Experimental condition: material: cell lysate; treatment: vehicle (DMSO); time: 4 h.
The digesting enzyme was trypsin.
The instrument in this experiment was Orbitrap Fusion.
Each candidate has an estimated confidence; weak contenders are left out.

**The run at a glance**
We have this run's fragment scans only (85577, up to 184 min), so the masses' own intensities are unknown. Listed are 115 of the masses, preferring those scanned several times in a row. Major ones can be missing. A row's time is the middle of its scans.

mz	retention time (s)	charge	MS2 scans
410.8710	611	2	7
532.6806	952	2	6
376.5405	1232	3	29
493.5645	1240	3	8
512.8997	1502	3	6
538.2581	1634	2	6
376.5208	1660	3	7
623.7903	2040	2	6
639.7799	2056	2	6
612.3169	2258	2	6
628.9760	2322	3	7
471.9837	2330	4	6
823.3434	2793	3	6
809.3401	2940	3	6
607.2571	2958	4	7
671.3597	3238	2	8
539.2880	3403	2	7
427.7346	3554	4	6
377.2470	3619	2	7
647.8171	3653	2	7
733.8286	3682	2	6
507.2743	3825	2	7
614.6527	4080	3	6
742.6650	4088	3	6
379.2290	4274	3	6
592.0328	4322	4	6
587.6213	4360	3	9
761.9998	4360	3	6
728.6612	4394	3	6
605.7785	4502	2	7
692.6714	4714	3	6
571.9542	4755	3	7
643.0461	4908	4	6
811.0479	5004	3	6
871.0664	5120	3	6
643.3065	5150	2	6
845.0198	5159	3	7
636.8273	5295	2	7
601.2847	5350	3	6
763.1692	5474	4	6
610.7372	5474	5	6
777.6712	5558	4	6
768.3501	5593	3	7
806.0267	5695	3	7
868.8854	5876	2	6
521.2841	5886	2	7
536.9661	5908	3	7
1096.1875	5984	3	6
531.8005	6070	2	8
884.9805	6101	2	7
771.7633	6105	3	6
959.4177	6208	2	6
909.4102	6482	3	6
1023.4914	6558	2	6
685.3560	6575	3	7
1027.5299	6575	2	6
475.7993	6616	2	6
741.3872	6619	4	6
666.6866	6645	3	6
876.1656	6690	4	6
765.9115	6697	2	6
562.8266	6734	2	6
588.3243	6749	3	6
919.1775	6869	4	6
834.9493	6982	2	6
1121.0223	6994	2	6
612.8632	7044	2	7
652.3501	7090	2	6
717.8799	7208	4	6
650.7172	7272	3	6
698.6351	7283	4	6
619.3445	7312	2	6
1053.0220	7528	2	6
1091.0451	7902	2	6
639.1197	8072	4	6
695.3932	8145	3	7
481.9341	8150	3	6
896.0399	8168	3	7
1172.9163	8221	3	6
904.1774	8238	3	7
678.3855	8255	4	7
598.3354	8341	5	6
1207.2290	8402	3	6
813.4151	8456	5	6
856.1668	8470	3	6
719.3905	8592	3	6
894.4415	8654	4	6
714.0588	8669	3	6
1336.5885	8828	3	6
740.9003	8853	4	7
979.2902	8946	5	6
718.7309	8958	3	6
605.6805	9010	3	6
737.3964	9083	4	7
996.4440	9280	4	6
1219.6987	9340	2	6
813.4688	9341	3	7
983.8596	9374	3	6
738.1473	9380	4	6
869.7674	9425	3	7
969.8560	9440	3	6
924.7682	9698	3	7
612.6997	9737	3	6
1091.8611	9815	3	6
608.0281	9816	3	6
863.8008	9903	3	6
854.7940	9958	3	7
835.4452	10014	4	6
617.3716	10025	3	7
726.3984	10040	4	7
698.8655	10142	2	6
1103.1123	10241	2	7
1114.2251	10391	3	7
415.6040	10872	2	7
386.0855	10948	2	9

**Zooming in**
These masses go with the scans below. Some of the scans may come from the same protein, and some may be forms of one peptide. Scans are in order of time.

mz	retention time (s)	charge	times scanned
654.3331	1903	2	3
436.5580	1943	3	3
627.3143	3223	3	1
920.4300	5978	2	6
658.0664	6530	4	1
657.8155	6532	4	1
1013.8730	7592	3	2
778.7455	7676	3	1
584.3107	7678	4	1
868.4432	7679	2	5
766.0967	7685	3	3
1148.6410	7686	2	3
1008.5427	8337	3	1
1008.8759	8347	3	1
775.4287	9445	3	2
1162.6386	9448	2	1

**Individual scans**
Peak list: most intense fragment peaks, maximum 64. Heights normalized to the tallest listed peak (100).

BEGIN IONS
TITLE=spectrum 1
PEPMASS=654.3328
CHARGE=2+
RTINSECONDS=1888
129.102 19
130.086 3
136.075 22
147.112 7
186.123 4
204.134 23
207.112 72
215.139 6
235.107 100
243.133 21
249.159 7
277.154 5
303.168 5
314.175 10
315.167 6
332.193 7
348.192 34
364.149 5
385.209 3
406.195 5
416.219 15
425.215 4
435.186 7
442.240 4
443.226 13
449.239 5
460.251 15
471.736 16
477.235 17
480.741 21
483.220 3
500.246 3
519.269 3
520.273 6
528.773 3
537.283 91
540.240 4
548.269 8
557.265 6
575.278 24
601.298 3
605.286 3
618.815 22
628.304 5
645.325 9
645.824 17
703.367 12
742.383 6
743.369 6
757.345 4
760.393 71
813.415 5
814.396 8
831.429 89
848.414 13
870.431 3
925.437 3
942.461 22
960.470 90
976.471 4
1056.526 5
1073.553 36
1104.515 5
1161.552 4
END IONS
Proposed sequence: AYIEAGKDQQGK
Confidence in the match: very strong, 99%
What each peak is:
* 129.102 = y1-H2O
* 130.086 = y1-NH3
* 136.075 = Imm-Y
* 147.112 = y1
* 186.123 = y2-H2O
* 204.134 = y2
* 207.112 = a2
* 215.139 = IE-CO internal
* 235.107 = b2
* 243.133 = IE internal
* 249.159 = YI-CO internal
* 277.154 = YI internal
* 315.167 = y3-NH3
* 332.193 = y3
* 348.192 = b3
* 406.195 = YIE internal
* 416.219 = y8^2
* 442.240 = y4-H2O
* 443.226 = y4-NH3
* 449.239 = a4
* 460.251 = y4
* 471.736 = y9-H2O^2
* 477.235 = b4
* 480.741 = y9^2
* 500.246 = KDQQ internal
* 520.273 = a5
* 528.773 = y10-NH3^2
* 537.283 = y10^2
* 548.269 = b5
* 557.265 = y5-H2O
* 575.278 = y5
* 605.286 = b6
* 618.815 = y11^2
* 645.325 = precursor-H2O^2
* 645.824 = precursor-NH3^2
* 703.367 = y6
* 742.383 = y7-H2O
* 743.369 = y7-NH3
* 760.393 = y7
* 813.415 = y8-H2O
* 814.396 = y8-NH3
* 831.429 = y8
* 848.414 = b8
* 942.461 = y9-H2O
* 960.470 = y9
* 976.471 = b9
* 1056.526 = y10-NH3
* 1073.553 = y10
* 1161.552 = b11

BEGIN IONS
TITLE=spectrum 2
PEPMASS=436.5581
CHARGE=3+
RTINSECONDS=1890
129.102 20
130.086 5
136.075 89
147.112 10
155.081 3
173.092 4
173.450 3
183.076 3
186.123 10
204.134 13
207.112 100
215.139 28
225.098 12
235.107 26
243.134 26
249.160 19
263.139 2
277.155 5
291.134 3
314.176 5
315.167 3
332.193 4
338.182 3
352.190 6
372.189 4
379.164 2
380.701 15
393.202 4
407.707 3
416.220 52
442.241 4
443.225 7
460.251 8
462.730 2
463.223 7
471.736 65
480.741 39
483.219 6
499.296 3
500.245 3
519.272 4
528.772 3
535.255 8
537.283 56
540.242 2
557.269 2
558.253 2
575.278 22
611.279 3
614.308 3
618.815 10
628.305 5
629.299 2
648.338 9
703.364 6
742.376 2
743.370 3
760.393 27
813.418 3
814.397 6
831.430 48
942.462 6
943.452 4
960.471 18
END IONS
Same neutral mass as scan 1, at another charge and at about the same time. The peaks in common include that scan's y5, y7, y8, y8^2, y9, y9^2, y10^2 and y11^2.
Proposed sequence: AYIEAGKDQQGK
Confidence in the match: very strong, 99%
What each peak is:
* 129.102 = y1-H2O
* 130.086 = y1-NH3
* 136.075 = Imm-Y
* 147.112 = y1
* 186.123 = y2-H2O
* 204.134 = y2
* 207.112 = a2
* 215.139 = IE-CO internal
* 235.107 = b2
* 243.134 = IE internal
* 249.160 = YI-CO internal
* 277.155 = YI internal
* 315.167 = y3-NH3
* 332.193 = y3
* 352.190 = y6^2
* 372.189 = y7-NH3^2
* 380.701 = y7^2
* 407.707 = y8-NH3^2
* 416.220 = y8^2
* 442.241 = y4-H2O
* 443.225 = y4-NH3
* 460.251 = y4
* 471.736 = y9-H2O^2
* 480.741 = y9^2
* 500.245 = KDQQ internal
* 528.772 = y10-NH3^2
* 537.283 = y10^2
* 557.269 = y5-H2O
* 558.253 = y5-NH3
* 575.278 = y5
* 618.815 = y11^2
* 743.370 = y7-NH3
* 760.393 = y7
* 813.418 = y8-H2O
* 814.397 = y8-NH3
* 831.430 = y8
* 942.462 = y9-H2O
* 943.452 = y9-NH3
* 960.471 = y9

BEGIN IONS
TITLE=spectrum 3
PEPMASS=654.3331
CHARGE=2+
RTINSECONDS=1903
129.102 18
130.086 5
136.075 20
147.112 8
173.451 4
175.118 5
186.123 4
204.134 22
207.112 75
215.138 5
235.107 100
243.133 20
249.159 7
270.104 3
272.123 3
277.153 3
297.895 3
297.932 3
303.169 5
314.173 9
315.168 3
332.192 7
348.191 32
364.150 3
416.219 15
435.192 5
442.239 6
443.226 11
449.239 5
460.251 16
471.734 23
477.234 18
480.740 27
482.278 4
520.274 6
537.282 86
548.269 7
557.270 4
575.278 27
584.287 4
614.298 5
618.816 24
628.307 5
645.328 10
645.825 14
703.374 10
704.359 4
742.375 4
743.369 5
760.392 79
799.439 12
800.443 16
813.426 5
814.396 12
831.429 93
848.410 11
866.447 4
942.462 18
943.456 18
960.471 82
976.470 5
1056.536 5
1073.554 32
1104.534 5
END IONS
The same precursor as scan 1 and at about the same time. Shared peaks include scan 1's y7, y8, y8^2, y9, y9^2, y10, y10^2 and y11^2.
Proposed sequence: AYIEAGKDQQGK
Confidence in the match: very strong, 99%
What each peak is:
* 129.102 = y1-H2O
* 130.086 = y1-NH3
* 136.075 = Imm-Y
* 147.112 = y1
* 186.123 = y2-H2O
* 204.134 = y2
* 207.112 = a2
* 215.138 = IE-CO internal
* 235.107 = b2
* 243.133 = IE internal
* 249.159 = YI-CO internal
* 277.153 = YI internal
* 314.173 = IEA internal
* 315.168 = y3-NH3
* 332.192 = y3
* 348.191 = b3
* 416.219 = y8^2
* 442.239 = y4-H2O
* 443.226 = y4-NH3
* 449.239 = a4
* 460.251 = y4
* 471.734 = y9-H2O^2
* 477.234 = b4
* 480.740 = y9^2
* 520.274 = a5
* 537.282 = y10^2
* 548.269 = b5
* 557.270 = y5-H2O
* 575.278 = y5
* 618.816 = y11^2
* 645.328 = precursor-H2O^2
* 645.825 = precursor-H2O^2 iso1
* 703.374 = y6
* 742.375 = y7-H2O
* 743.369 = y7-NH3
* 760.392 = y7
* 813.426 = y8-H2O
* 814.396 = y8-NH3
* 831.429 = y8
* 848.410 = b8
* 942.462 = y9-H2O
* 960.471 = y9
* 976.470 = b9
* 1056.536 = y10-NH3
* 1073.554 = y10
* 1104.534 = b10

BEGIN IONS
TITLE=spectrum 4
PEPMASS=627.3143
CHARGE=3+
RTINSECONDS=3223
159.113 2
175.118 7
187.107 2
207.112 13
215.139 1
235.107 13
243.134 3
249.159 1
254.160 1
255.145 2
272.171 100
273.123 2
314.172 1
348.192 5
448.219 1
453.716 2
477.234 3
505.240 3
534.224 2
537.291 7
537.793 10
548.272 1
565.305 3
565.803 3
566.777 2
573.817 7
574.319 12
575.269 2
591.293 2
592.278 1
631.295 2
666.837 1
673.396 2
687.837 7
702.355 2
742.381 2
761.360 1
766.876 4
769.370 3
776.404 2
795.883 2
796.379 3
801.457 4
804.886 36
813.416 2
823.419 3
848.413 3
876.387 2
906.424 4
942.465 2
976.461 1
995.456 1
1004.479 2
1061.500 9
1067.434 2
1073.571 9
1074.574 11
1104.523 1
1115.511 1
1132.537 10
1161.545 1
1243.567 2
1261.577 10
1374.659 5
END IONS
Compared with scan 2, this peptide measures about 572.27 Da heavier. Recurring here: that scan's b2. Shifted by that mass, divided by the ion's charge: that scan's y2 to 776.404 (y7 here), y7^2 to 666.837 (y12^2 here), y8^2 to 702.355 (y13^2 here), y9^2 to 766.876 (y14^2 here), y10^2 to 823.419 (y15^2 here).
Proposed sequence: AYIEAGKDQQGKGFDPR
Confidence in the match: very strong, 99%
What each peak is:
* 175.118 = y1
* 207.112 = a2
* 215.139 = IE-CO internal
* 235.107 = b2
* 243.134 = IE internal
* 254.160 = y2-H2O
* 255.145 = y2-NH3
* 272.171 = y2
* 314.172 = IEA internal
* 348.192 = b3
* 448.219 = KGFD internal
* 477.234 = b4
* 548.272 = b5
* 591.293 = y5
* 666.837 = y12^2
* 702.355 = y13^2
* 766.876 = y14^2
* 776.404 = y7
* 795.883 = b15-H2O^2
* 796.379 = b15-NH3^2
* 804.886 = b15^2
* 823.419 = y15^2
* 848.413 = b8
* 1104.523 = b10
* 1161.545 = b11

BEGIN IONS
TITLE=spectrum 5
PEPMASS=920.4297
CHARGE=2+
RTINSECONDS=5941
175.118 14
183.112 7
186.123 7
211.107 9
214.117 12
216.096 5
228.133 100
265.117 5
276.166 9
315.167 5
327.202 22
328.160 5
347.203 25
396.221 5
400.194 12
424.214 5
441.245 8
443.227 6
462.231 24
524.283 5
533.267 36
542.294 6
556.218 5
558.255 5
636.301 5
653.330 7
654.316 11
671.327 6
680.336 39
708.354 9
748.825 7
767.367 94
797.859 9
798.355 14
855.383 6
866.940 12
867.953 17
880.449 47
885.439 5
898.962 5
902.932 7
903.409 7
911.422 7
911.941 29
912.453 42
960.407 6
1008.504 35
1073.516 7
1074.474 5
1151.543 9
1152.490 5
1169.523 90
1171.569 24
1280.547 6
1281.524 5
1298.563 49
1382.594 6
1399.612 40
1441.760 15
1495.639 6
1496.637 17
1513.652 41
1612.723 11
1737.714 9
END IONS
Proposed sequence: INVNTEC[+58.0055]QLSFADATR
Confidence in the match: strong, 90%
What each peak is:
* 175.118 = y1
* 186.123 = NV-CO internal
* 211.107 = b2-NH3
* 214.117 = NV internal
* 216.096 = NT internal
* 228.133 = b2
* 276.166 = y2
* 315.167 = VNT internal
* 327.202 = b3
* 328.160 = NVN internal
* 347.203 = y3
* 424.214 = b4-NH3
* 441.245 = b4
* 462.231 = y4
* 524.283 = b5-H2O
* 533.267 = y5
* 542.294 = b5
* 653.330 = b6-H2O
* 680.336 = y6
* 748.825 = y13-NH3^2
* 767.367 = y7
* 797.859 = y14-H2O^2
* 798.355 = y14-NH3^2
* 880.449 = y8
* 911.422 = precursor-H2O^2
* 960.407 = b8
* 1008.504 = y9
* 1152.490 = y10-NH3
* 1169.523 = y10
* 1280.547 = y11-H2O
* 1298.563 = y11
* 1382.594 = y12-NH3
* 1399.612 = y12
* 1495.639 = y13-H2O
* 1496.637 = y13-NH3
* 1513.652 = y13
* 1612.723 = y14

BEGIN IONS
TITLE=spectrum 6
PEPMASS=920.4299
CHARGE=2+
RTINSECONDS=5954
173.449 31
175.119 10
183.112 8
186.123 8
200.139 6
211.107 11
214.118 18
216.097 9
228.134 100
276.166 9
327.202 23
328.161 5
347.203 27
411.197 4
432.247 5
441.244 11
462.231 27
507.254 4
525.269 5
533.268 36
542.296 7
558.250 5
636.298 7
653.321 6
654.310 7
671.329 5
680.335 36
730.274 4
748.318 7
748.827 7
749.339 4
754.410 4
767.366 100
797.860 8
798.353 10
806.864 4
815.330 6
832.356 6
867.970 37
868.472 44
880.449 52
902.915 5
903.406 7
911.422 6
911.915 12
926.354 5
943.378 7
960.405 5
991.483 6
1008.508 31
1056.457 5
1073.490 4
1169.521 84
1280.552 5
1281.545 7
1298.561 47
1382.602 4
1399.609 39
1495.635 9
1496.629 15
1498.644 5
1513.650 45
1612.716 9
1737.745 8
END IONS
Same precursor as scan 5 and at about the same time. Shared peaks include that scan's y7, y8, y9, y10, y11, y12, y13 and y14.
Proposed sequence: INVNTEC[+58.0055]QLSFADATR
Confidence in the match: strong, 90%
What each peak is:
* 175.119 = y1
* 186.123 = NV-CO internal
* 200.139 = a2
* 211.107 = b2-NH3
* 214.118 = NV internal
* 216.097 = NT internal
* 228.134 = b2
* 276.166 = y2
* 327.202 = b3
* 328.161 = NVN internal
* 347.203 = y3
* 441.244 = b4
* 462.231 = y4
* 525.269 = b5-NH3
* 533.268 = y5
* 542.296 = b5
* 653.321 = b6-H2O
* 654.310 = b6-NH3
* 671.329 = b6
* 680.335 = y6
* 748.318 = y13-H2O^2
* 748.827 = y13-H2O^2 iso1
* 767.366 = y7
* 797.860 = y14-H2O^2
* 798.353 = y14-NH3^2
* 806.864 = y14^2
* 832.356 = b7
* 880.449 = y8
* 911.422 = precursor-H2O^2
* 911.915 = precursor-NH3^2
* 943.378 = b8-NH3
* 960.405 = b8
* 991.483 = y9-NH3
* 1008.508 = y9
* 1056.457 = b9-NH3
* 1073.490 = b9
* 1169.521 = y10
* 1280.552 = y11-H2O
* 1281.545 = y11-NH3
* 1298.561 = y11
* 1399.609 = y12
* 1495.635 = y13-H2O
* 1496.629 = y13-NH3
* 1513.650 = y13
* 1612.716 = y14

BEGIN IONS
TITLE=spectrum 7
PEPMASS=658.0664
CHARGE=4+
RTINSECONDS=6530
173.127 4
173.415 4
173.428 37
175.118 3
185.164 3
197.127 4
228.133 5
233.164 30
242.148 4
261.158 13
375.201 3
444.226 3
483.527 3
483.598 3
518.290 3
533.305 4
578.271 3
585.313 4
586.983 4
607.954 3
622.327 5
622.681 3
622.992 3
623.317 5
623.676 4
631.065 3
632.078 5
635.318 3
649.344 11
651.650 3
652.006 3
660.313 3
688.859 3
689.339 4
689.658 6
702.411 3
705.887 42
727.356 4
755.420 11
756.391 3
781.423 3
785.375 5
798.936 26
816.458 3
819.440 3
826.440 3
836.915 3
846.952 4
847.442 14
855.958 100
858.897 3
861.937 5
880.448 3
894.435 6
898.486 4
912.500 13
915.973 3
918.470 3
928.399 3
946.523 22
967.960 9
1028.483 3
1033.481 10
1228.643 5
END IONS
Proposed sequence: AGFSSIMFDGSHYPIEENIEKTR isolated at M+1
Confidence in the match: strong, 90%
What each peak is:
* 175.118 = y1
* 533.305 = y4
* 836.915 = y14^2
* 894.435 = y15^2
* 967.960 = y16^2
* 1033.481 = y17^2
* 1228.643 = y10

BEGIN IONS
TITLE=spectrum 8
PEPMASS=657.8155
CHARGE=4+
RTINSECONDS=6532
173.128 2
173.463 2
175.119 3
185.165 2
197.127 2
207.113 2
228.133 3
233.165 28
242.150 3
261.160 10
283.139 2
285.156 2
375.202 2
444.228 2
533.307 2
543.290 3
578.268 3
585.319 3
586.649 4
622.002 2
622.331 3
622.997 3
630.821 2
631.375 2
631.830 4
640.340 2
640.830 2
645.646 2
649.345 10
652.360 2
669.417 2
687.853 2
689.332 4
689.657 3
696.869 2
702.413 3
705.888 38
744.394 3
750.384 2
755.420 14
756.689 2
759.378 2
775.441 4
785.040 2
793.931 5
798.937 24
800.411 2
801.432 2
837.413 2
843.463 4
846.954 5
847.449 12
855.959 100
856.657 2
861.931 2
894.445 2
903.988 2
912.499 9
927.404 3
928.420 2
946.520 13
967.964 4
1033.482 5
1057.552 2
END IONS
Proposed sequence: AGFSSIMFDGSHYPIEENIEKTR
Confidence in the match: weak, 45%
Lower-ranked matches: anything else (weak, 55%)
What each peak is:
* 175.119 = y1
* 533.307 = y4
* 645.646 = y16^3
* 687.853 = y11-NH3^2
* 689.332 = y17^3
* 785.040 = b21^3
* 894.445 = y15^2
* 967.964 = y16^2
* 1033.482 = y17^2

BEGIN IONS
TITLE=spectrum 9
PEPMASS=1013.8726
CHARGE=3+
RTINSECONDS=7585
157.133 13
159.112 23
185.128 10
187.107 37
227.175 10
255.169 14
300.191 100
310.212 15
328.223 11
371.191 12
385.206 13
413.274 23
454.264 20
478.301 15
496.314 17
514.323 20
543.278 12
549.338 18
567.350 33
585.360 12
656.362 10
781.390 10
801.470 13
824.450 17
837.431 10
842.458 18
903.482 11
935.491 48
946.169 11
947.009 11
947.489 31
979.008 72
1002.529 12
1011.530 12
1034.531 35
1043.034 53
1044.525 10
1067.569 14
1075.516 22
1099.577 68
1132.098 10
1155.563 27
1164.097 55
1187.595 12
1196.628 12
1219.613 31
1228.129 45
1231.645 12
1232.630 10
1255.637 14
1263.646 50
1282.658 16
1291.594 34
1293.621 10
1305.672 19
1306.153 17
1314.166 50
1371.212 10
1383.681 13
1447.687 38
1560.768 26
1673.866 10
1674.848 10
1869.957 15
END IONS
Proposed sequence: SVLLTAQELQSPVILGVSEGAGKYM[Oxidation]TGFK
Confidence in the match: very strong, 99%
What each peak is:
* 159.112 = a2
* 187.107 = b2
* 227.175 = LL internal
* 300.191 = b3
* 310.212 = PVI internal
* 328.223 = LLT internal
* 371.191 = QEL internal
* 413.274 = b4
* 496.314 = b5-H2O
* 514.323 = b5
* 567.350 = b6-H2O
* 585.360 = b6
* 824.450 = b8-H2O
* 837.431 = y16^2
* 842.458 = b8
* 935.491 = y18^2
* 947.009 = y19-CH4SO^2
* 979.008 = y19^2
* 1034.531 = y20-NH3^2
* 1043.034 = y20^2
* 1075.516 = y10
* 1099.577 = y21^2
* 1132.098 = y22-CH4SO^2
* 1164.097 = y22^2
* 1219.613 = y23-NH3^2
* 1228.129 = y23^2
* 1231.645 = y24-CH4SO^2
* 1263.646 = y24^2
* 1291.594 = y12
* 1314.166 = y25^2
* 1383.681 = y14-CH4SO
* 1447.687 = y14
* 1560.768 = y15
* 1673.866 = y16
* 1869.957 = y18

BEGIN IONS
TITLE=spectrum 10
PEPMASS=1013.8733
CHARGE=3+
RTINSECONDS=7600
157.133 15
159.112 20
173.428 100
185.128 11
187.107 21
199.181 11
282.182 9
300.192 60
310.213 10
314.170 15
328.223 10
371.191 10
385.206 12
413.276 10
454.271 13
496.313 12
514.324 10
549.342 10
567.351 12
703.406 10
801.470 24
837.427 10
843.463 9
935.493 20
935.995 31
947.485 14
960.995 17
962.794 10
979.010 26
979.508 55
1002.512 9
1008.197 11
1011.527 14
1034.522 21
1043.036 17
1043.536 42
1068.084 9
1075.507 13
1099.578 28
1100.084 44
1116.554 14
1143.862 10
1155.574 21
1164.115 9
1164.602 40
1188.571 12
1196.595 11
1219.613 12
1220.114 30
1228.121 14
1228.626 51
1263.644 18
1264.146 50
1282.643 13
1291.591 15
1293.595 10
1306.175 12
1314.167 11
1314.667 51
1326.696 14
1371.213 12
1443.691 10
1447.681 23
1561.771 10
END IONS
The same precursor as scan 9 and at about the same time. Recurring here: that scan's y18^2, y19^2, y20^2, y21^2, y22^2, y23^2, y24^2 and y25^2.
Proposed sequence: SVLLTAQELQSPVILGVSEGAGKYM[Oxidation]TGFK
Confidence in the match: very strong, 99%
What each peak is:
* 159.112 = a2
* 187.107 = b2
* 282.182 = b3-H2O
* 300.192 = b3
* 310.213 = PVI internal
* 328.223 = LLT internal
* 371.191 = QEL internal
* 413.276 = b4
* 496.313 = b5-H2O
* 514.324 = b5
* 567.351 = b6-H2O
* 837.427 = y16^2
* 935.493 = y18^2
* 935.995 = y18^2 iso1
* 979.010 = y19^2
* 979.508 = y19^2 iso1
* 1008.197 = precursor-NH3^3
* 1011.527 = y10-CH4SO
* 1034.522 = y20-NH3^2
* 1043.036 = y20^2
* 1075.507 = y10
* 1099.578 = y21^2
* 1100.084 = y21^2 iso1
* 1155.574 = y22-NH3^2
* 1164.115 = y22^2
* 1219.613 = y23-NH3^2
* 1220.114 = y23-NH3^2 iso1
* 1228.121 = y23^2
* 1263.644 = y24^2
* 1264.146 = y24^2 iso1
* 1291.591 = y12
* 1314.167 = y25^2
* 1447.681 = y14

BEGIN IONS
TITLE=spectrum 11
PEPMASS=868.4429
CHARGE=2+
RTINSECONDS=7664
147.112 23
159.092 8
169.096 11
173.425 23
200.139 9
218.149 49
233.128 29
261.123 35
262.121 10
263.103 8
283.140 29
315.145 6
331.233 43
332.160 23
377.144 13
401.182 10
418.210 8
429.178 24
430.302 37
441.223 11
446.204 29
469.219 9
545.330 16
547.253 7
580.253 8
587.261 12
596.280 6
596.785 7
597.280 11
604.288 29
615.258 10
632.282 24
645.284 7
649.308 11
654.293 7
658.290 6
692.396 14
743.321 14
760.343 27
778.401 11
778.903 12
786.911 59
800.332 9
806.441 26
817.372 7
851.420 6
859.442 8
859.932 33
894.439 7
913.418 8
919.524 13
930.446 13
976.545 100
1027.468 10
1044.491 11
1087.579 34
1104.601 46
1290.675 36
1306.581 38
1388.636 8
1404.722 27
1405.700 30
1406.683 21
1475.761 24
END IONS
Proposed sequence: YPANWQGLNFDVLAK
Confidence in the match: very strong, 99%
What each peak is:
* 147.112 = y1
* 159.092 = Imm-W
* 169.096 = PA internal
* 200.139 = y2-H2O
* 218.149 = y2
* 233.128 = a2
* 261.123 = b2
* 263.103 = FD internal
* 283.140 = PAN internal
* 315.145 = WQ internal
* 331.233 = y3
* 332.160 = b3
* 377.144 = NFD internal
* 418.210 = a4
* 429.178 = b4-NH3
* 430.302 = y4
* 446.204 = b4
* 469.219 = PANW internal
* 545.330 = y5
* 597.280 = PANWQ internal
* 604.288 = a5
* 615.258 = b5-NH3
* 632.282 = b5
* 692.396 = y6
* 760.343 = b6
* 778.401 = y14-NH3^2
* 778.903 = y14-NH3^2 iso1
* 786.911 = y14^2
* 800.332 = b7-NH3
* 806.441 = y7
* 859.442 = precursor-H2O^2
* 859.932 = precursor-NH3^2
* 913.418 = b8-NH3
* 919.524 = y8
* 930.446 = b8
* 976.545 = y9
* 1027.468 = b9-NH3
* 1044.491 = b9
* 1087.579 = y10-NH3
* 1104.601 = y10
* 1290.675 = y11
* 1306.581 = b11
* 1388.636 = b12-NH3
* 1404.722 = y12
* 1475.761 = y13

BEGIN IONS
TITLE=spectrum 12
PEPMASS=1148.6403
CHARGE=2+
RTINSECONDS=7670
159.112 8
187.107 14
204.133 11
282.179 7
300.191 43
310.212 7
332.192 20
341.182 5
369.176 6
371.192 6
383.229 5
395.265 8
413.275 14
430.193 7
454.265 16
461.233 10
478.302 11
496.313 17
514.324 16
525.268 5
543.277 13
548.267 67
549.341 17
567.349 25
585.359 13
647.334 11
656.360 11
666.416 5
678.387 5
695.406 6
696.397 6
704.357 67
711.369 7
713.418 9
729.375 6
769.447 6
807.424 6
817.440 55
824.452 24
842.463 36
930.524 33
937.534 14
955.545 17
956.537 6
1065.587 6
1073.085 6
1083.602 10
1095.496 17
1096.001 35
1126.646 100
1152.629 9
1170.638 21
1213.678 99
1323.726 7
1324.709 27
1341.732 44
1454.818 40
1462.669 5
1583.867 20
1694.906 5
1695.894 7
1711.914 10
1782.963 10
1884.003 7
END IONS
Against scan 9, this peptide measures about 743.33 Da lighter. Recurring here: scan 9's b2, b3, b4, b5, b6 and b8. Moved by the same mass: that scan's y10 to 332.192 (y4 here), y12 to 548.267 (y6 here), y14 to 704.357 (y8 here), y15 to 817.440 (y9 here), y16 to 930.524 (y10 here).
Proposed sequence: SVLLTAQELQSPVILGVSEGAGK
Confidence in the match: very strong, 99%
What each peak is:
* 159.112 = a2
* 187.107 = b2
* 204.133 = y2
* 282.179 = b3-H2O
* 300.191 = b3
* 310.212 = PVI internal
* 332.192 = y4
* 371.192 = QEL internal
* 395.265 = b4-H2O
* 413.275 = b4
* 430.193 = TAQE internal
* 461.233 = y5
* 496.313 = b5-H2O
* 514.324 = b5
* 548.267 = y6
* 567.349 = b6-H2O
* 585.359 = b6
* 647.334 = y7
* 695.406 = b7-H2O
* 696.397 = b7-NH3
* 704.357 = y8
* 713.418 = b7
* 817.440 = y9
* 824.452 = b8-H2O
* 842.463 = b8
* 930.524 = y10
* 937.534 = b9-H2O
* 955.545 = b9
* 1065.587 = b10-H2O
* 1083.602 = b10
* 1126.646 = y12
* 1152.629 = b11-H2O
* 1170.638 = b11
* 1213.678 = y13
* 1323.726 = y14-H2O
* 1324.709 = y14-NH3
* 1341.732 = y14
* 1454.818 = y15
* 1583.867 = y16
* 1694.906 = y17-NH3
* 1711.914 = y17
* 1782.963 = y18
* 1884.003 = y19

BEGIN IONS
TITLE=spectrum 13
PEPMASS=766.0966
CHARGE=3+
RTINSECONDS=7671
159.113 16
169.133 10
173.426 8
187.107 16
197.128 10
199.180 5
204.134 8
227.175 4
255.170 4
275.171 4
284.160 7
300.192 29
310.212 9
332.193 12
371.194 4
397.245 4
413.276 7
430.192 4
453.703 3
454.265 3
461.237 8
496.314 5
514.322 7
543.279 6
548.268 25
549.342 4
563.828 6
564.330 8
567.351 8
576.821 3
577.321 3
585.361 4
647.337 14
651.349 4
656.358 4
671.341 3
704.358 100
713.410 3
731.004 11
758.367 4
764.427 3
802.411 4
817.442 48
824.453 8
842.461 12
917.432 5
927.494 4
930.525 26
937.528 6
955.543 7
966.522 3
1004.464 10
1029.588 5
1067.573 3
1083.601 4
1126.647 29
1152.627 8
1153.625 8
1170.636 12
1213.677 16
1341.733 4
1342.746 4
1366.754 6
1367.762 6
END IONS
The same neutral mass as scan 12, at another charge and at about the same time. Shared peaks include scan 12's y6, y7, y8, y9, y10, y12, y13 and y14.
Proposed sequence: SVLLTAQELQSPVILGVSEGAGK
Confidence in the match: very strong, 99%
What each peak is:
* 159.113 = a2
* 169.133 = PV-CO internal
* 187.107 = b2
* 197.128 = PV internal
* 199.180 = LL-CO internal
* 204.134 = y2
* 227.175 = LL internal
* 275.171 = y3
* 284.160 = SPV internal
* 300.192 = b3
* 310.212 = PVI internal
* 332.193 = y4
* 371.194 = QEL internal
* 397.245 = SPVI internal
* 413.276 = b4
* 430.192 = TAQE internal
* 461.237 = y5
* 496.314 = b5-H2O
* 514.322 = b5
* 548.268 = y6
* 563.828 = y12^2
* 564.330 = y12^2 iso1
* 567.351 = b6-H2O
* 585.361 = b6
* 647.337 = y7
* 704.358 = y8
* 713.410 = b7
* 817.442 = y9
* 824.453 = b8-H2O
* 842.461 = b8
* 930.525 = y10
* 937.528 = b9-H2O
* 955.543 = b9
* 1029.588 = y11
* 1083.601 = b10
* 1126.647 = y12
* 1152.627 = b11-H2O
* 1153.625 = b11-H2O iso1
* 1170.636 = b11
* 1213.677 = y13
* 1341.733 = y14
* 1342.746 = y14 iso1
* 1366.754 = b13
* 1367.762 = b13 iso1

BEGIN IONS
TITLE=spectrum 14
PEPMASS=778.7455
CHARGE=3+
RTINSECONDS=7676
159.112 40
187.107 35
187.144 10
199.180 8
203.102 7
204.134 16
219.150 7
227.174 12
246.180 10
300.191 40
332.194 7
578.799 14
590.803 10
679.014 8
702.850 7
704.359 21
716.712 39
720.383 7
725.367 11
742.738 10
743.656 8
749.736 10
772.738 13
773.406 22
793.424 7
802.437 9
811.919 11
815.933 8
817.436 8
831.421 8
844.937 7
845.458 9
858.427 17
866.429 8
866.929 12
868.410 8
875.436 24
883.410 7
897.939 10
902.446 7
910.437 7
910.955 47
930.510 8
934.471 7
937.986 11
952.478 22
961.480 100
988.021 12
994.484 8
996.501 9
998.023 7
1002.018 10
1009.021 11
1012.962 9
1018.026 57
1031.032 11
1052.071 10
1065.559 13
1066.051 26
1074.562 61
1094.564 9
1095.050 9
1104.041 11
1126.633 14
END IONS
Compared with scan 13, this peptide measures about 37.95 Da heavier. Shared peaks include that scan's b2, b3, y2, y4, y8, y9, y10 and y12.
Proposed sequence: SVLLTAQELQSPVILGVSEGAGK plus a calcium ion in place of two protons (+37.947 Da), site not determined
Confidence in the match: strong, 90%
What each peak is:
* 159.112 = a2
* 187.107 = b2
* 199.180 = LL-CO internal
* 204.134 = y2
* 227.174 = LL internal
* 300.191 = b3
* 332.194 = y4
* 679.014 = y20^3
* 704.359 = y8
* 716.712 = y21^3
* 749.736 = y22^3
* 772.738 = precursor-H2O^3
* 817.436 = y9
* 866.429 = y17-H2O^2
* 866.929 = y17-NH3^2
* 875.436 = y17^2
* 902.446 = y18-NH3^2
* 910.955 = y18^2
* 930.510 = y10
* 952.478 = y19-H2O^2
* 961.480 = y19^2
* 1009.021 = y20-H2O^2
* 1018.026 = y20^2
* 1065.559 = y21-H2O^2
* 1066.051 = y21-NH3^2
* 1074.562 = y21^2
* 1126.633 = y12

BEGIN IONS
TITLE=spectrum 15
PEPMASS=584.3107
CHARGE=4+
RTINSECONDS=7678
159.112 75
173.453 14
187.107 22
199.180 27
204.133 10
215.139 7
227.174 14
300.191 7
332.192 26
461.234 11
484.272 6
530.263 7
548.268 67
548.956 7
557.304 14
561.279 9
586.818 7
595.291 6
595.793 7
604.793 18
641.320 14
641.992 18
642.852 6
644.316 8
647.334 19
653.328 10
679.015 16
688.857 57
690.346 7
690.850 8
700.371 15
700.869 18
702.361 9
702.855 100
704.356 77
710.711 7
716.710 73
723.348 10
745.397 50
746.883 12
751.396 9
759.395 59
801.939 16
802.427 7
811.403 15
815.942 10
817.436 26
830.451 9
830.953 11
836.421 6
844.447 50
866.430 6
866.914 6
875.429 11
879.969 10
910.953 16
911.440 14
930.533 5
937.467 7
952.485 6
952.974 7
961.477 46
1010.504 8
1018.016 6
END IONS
Same neutral mass and time as scan 14, whose y8, y9, y17^2, y18^2, y19^2, y20^2, y20^3 and y21^3 recur. So this is probably the same peptide, though this scan can't settle it alone.
Proposed sequence: unknown

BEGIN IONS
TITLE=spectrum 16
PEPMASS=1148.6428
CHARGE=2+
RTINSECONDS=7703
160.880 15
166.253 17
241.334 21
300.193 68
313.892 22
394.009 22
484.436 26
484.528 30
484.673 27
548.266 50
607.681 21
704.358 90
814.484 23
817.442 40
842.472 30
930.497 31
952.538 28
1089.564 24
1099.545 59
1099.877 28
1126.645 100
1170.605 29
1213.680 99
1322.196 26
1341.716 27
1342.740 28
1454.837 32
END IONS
The same neutral mass as scan 13, at another charge. Recurring here: that scan's b3, b8, y6, y8, y9, y12 and y13.
Proposed sequence: SVLLTAQELQSPVILGVSEGAGK
Confidence in the match: strong, 90%
What each peak is:
* 300.193 = b3
* 548.266 = y6
* 704.358 = y8
* 817.442 = y9
* 842.472 = b8
* 1126.645 = y12
* 1213.680 = y13
* 1454.837 = y15

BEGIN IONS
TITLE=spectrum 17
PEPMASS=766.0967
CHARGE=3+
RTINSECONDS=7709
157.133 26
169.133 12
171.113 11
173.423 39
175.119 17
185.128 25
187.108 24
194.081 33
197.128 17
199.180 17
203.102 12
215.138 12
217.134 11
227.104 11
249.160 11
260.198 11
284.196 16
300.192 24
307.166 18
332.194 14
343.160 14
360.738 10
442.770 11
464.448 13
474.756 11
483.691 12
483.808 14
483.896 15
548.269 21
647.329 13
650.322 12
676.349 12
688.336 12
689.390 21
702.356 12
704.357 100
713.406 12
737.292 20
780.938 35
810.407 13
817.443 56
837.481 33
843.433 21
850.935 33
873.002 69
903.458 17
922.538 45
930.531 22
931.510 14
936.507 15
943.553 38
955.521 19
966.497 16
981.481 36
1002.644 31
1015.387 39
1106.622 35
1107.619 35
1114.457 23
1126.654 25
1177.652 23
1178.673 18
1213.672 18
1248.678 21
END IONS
Same precursor as scan 13. Recurring here: scan 13's y4, y6, y7, y8, y9, y10, y12 and y13.
Proposed sequence: SVLLTAQELQSPVILGVSEGAGK
Confidence in the match: very strong, 99%
What each peak is:
* 187.108 = b2
* 284.196 = ILG internal
* 300.192 = b3
* 332.194 = y4
* 548.269 = y6
* 647.329 = y7
* 704.357 = y8
* 817.443 = y9
* 930.531 = y10
* 1126.654 = y12
* 1213.672 = y13

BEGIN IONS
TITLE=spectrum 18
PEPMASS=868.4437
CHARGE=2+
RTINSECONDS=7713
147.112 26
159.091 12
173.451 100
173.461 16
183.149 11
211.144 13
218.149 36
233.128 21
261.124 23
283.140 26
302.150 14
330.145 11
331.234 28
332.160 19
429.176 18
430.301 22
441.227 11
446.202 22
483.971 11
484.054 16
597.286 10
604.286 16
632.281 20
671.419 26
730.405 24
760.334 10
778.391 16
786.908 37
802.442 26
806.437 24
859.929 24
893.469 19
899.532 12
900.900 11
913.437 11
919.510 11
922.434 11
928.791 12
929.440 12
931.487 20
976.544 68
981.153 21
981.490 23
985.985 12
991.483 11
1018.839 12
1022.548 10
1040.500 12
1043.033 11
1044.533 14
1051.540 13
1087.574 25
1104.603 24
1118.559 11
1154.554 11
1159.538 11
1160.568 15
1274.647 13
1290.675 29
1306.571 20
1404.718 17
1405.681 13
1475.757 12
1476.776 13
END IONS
The same precursor as scan 11. The peaks in common include that scan's y7, y8, y9, y10, y11, y12, y13 and y14^2.
Proposed sequence: YPANWQGLNFDVLAK
Confidence in the match: very strong, 99%
What each peak is:
* 147.112 = y1
* 159.091 = Imm-W
* 218.149 = y2
* 233.128 = a2
* 261.124 = b2
* 283.140 = PAN internal
* 331.234 = y3
* 332.160 = b3
* 429.176 = b4-NH3
* 430.301 = y4
* 446.202 = b4
* 604.286 = a5
* 632.281 = b5
* 760.334 = b6
* 778.391 = y14-NH3^2
* 786.908 = y14^2
* 806.437 = y7
* 859.929 = precursor-NH3^2
* 919.510 = y8
* 976.544 = y9
* 1087.574 = y10-NH3
* 1104.603 = y10
* 1290.675 = y11
* 1306.571 = b11
* 1404.718 = y12
* 1475.757 = y13

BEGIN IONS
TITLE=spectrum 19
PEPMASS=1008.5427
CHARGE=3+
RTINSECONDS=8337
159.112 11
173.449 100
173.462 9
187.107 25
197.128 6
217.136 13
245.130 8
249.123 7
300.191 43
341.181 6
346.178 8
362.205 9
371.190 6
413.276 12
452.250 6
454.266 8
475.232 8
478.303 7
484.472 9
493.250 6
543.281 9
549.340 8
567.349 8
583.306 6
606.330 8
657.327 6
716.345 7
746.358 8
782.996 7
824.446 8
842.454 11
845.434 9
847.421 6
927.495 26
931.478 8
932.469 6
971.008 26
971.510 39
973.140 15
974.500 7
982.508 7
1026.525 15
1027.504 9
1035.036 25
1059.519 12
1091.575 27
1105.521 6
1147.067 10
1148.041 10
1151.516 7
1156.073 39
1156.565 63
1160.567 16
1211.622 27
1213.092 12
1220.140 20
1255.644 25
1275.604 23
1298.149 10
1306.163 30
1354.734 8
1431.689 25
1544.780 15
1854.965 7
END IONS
Relative to scan 9, this peptide measures about 15.99 Da lighter. Shared peaks include that scan's b2, b3, b4 and b8. Moved by the same mass, divided by the ion's charge: that scan's y10 to 1059.519, y12 to 1275.604, y14 to 1431.689, y15 to 1544.780, y18^2 to 927.495.
Proposed sequence: SVLLTAQELQSPVILGVSEGAGKYMTGFK
Confidence in the match: very strong, 99%
What each peak is:
* 159.112 = a2
* 187.107 = b2
* 197.128 = PV internal
* 300.191 = b3
* 371.190 = QEL internal
* 413.276 = b4
* 452.250 = y4
* 493.250 = y9-NH3^2
* 567.349 = b6-H2O
* 716.345 = y14^2
* 746.358 = y6
* 824.446 = b8-H2O
* 842.454 = b8
* 927.495 = y18^2
* 931.478 = y8
* 971.008 = y19^2
* 971.510 = y19^2 iso1
* 1026.525 = y20-NH3^2
* 1035.036 = y20^2
* 1059.519 = y10
* 1091.575 = y21^2
* 1211.622 = y23-NH3^2
* 1220.140 = y23^2
* 1255.644 = y24^2
* 1275.604 = y12
* 1306.163 = y25^2
* 1431.689 = y14
* 1544.780 = y15

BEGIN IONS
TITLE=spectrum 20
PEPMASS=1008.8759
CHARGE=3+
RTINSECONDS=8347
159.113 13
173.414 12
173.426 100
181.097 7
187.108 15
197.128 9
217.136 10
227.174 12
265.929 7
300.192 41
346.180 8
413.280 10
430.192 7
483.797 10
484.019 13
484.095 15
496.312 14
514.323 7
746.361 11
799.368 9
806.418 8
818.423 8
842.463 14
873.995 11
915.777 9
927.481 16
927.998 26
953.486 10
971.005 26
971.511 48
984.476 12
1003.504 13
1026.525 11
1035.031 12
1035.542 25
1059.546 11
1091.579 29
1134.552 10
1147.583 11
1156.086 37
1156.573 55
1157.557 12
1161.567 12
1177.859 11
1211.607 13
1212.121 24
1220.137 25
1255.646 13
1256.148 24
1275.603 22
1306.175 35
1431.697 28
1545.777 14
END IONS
Proposed sequence: SVLLTAQELQSPVILGVSEGAGKYMTGFK isolated at M+1
Confidence in the match: very strong, 99%
What each peak is:
* 159.113 = a2
* 187.108 = b2
* 197.128 = PV internal
* 227.174 = LL internal
* 300.192 = b3
* 413.280 = b4
* 430.192 = TAQE internal
* 496.312 = b5-H2O
* 514.323 = b5
* 746.361 = y6
* 842.463 = b8
* 927.481 = y18^2
* 971.005 = y19^2
* 971.511 = y19^2 iso1
* 1026.525 = y20-NH3^2
* 1035.031 = y20^2
* 1035.542 = y20^2 iso1
* 1059.546 = y10
* 1091.579 = y21^2
* 1147.583 = y22-NH3^2
* 1156.086 = y22^2
* 1211.607 = y23-NH3^2
* 1220.137 = y23^2
* 1255.646 = y24^2
* 1256.148 = y24^2 iso1
* 1275.603 = y12
* 1306.175 = y25^2
* 1431.697 = y14

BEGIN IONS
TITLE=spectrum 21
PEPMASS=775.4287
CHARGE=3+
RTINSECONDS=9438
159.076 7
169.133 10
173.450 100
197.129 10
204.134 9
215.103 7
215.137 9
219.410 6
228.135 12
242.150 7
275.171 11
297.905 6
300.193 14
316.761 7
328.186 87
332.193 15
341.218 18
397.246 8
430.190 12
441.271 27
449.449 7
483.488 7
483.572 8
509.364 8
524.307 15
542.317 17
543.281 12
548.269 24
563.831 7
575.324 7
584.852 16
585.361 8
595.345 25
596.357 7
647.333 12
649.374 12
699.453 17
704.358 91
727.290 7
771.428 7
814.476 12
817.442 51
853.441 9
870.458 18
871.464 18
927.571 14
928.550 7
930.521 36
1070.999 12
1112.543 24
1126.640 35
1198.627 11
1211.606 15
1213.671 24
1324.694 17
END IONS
Against scan 16, the neutral mass is about 27.99 Da heavier. The peaks in common include scan 16's y6, y8, y9, y12 and y13. Shifted by that mass: scan 16's b3 to 328.186, b8 to 870.458.
Proposed sequence: [Formyl]-SVLLTAQELQSPVILGVSEGAGK
Confidence in the match: moderate, 65%
Lower-ranked matches: S[Formyl]VLLTAQELQSPVILGVSEGAGK (very weak, 25%)
The peaks do not settle the modification site.
What each peak is, taking the likeliest candidate:
* 169.133 = PV-CO internal
* 197.129 = PV internal
* 204.134 = y2
* 215.103 = b2
* 215.137 = LT internal
* 242.150 = LQ internal
* 275.171 = y3
* 300.193 = a3
* 328.186 = b3
* 332.193 = y4
* 397.246 = SPVI internal
* 430.190 = TAQE internal
* 441.271 = b4
* 524.307 = b5-H2O
* 542.317 = b5
* 548.269 = y6
* 563.831 = y12^2
* 595.345 = b6-H2O
* 647.333 = y7
* 704.358 = y8
* 817.442 = y9
* 853.441 = b8-NH3
* 870.458 = b8
* 871.464 = b8 iso1
* 930.521 = y10
* 1126.640 = y12
* 1198.627 = b11
* 1213.671 = y13
* 1324.694 = y14-NH3

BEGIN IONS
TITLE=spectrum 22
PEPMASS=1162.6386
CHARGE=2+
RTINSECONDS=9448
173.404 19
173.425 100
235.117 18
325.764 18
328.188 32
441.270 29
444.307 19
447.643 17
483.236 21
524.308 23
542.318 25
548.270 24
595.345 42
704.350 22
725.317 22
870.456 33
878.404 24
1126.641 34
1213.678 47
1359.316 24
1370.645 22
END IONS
Proposed sequence: [Formyl]-SVLLTAQELQSPVILGVSEGAGK
Confidence in the match: very weak, 35%
Lower-ranked matches: anything else (moderate, 65%)
What each peak is:
* 328.188 = b3
* 441.270 = b4
* 524.308 = b5-H2O
* 542.318 = b5
* 548.270 = y6
* 595.345 = b6-H2O
* 704.350 = y8
* 870.456 = b8
* 1126.641 = y12
* 1213.678 = y13

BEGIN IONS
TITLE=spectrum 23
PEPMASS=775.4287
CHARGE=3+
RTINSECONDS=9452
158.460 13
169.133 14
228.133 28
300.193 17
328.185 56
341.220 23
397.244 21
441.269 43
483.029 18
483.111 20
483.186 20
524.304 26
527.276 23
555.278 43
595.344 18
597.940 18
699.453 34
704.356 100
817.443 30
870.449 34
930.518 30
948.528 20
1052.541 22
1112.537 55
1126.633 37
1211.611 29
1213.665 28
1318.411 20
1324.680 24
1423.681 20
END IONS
Proposed sequence: [Formyl]-SVLLTAQELQSPVILGVSEGAGK
Confidence in the match: very weak, 35%
Lower-ranked matches: anything else (moderate, 65%)
What each peak is:
* 300.193 = a3
* 328.185 = b3
* 397.244 = SPVI internal
* 441.269 = b4
* 524.304 = b5-H2O
* 595.344 = b6-H2O
* 704.356 = y8
* 817.443 = y9
* 870.449 = b8
* 930.518 = y10
* 1126.633 = y12
* 1213.665 = y13
* 1324.680 = y14-NH3

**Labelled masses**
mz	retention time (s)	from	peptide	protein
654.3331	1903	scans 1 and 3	AYIEAGKDQQGK	fba
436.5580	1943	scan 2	AYIEAGKDQQGK	fba
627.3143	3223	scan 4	AYIEAGKDQQGKGFDPR	fba
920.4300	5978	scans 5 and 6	INVNTEC[+58.0055]QLSFADATR	fba
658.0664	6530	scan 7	AGFSSIMFDGSHYPIEENIEKTR isolated at M+1	fba
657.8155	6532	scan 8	AGFSSIMFDGSHYPIEENIEKTR (only a guess)	fba, if the peptide is right
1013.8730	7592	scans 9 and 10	SVLLTAQELQSPVILGVSEGAGKYM[Oxidation]TGFK	fba
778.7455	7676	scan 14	SVLLTAQELQSPVILGVSEGAGK with a calcium ion in place of two protons (+37.947 Da) (unlocalised)	fba
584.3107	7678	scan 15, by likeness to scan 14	SVLLTAQELQSPVILGVSEGAGK with a calcium ion in place of two protons (+37.947 Da) (unlocalised)	fba
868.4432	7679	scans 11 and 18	YPANWQGLNFDVLAK	fba
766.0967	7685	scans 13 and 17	SVLLTAQELQSPVILGVSEGAGK	fba
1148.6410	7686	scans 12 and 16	SVLLTAQELQSPVILGVSEGAGK	fba
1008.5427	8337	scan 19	SVLLTAQELQSPVILGVSEGAGKYMTGFK	fba
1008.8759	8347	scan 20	SVLLTAQELQSPVILGVSEGAGKYMTGFK isolated at M+1	fba
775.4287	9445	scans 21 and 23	[Formyl]-SVLLTAQELQSPVILGVSEGAGK (site uncertain)	fba
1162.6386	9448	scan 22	[Formyl]-SVLLTAQELQSPVILGVSEGAGK (only a guess)	fba, if the peptide is right

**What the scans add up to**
- Scans 1, 2, 3, 4, 5, 6, 7, 9, 10, 11, 12, 13, 14, 16, 17, 18, 19, 20 and 21: 7 peptides of Fructose-1,6-bisphosphate aldolase, class II (fba, C0CU23, [Clostridium] asparagiforme). These scans cover residues 32-60, 97-119, 180-194 and 228-260 of its 287 residues. Scans 8, 22 and 23 may belong here too.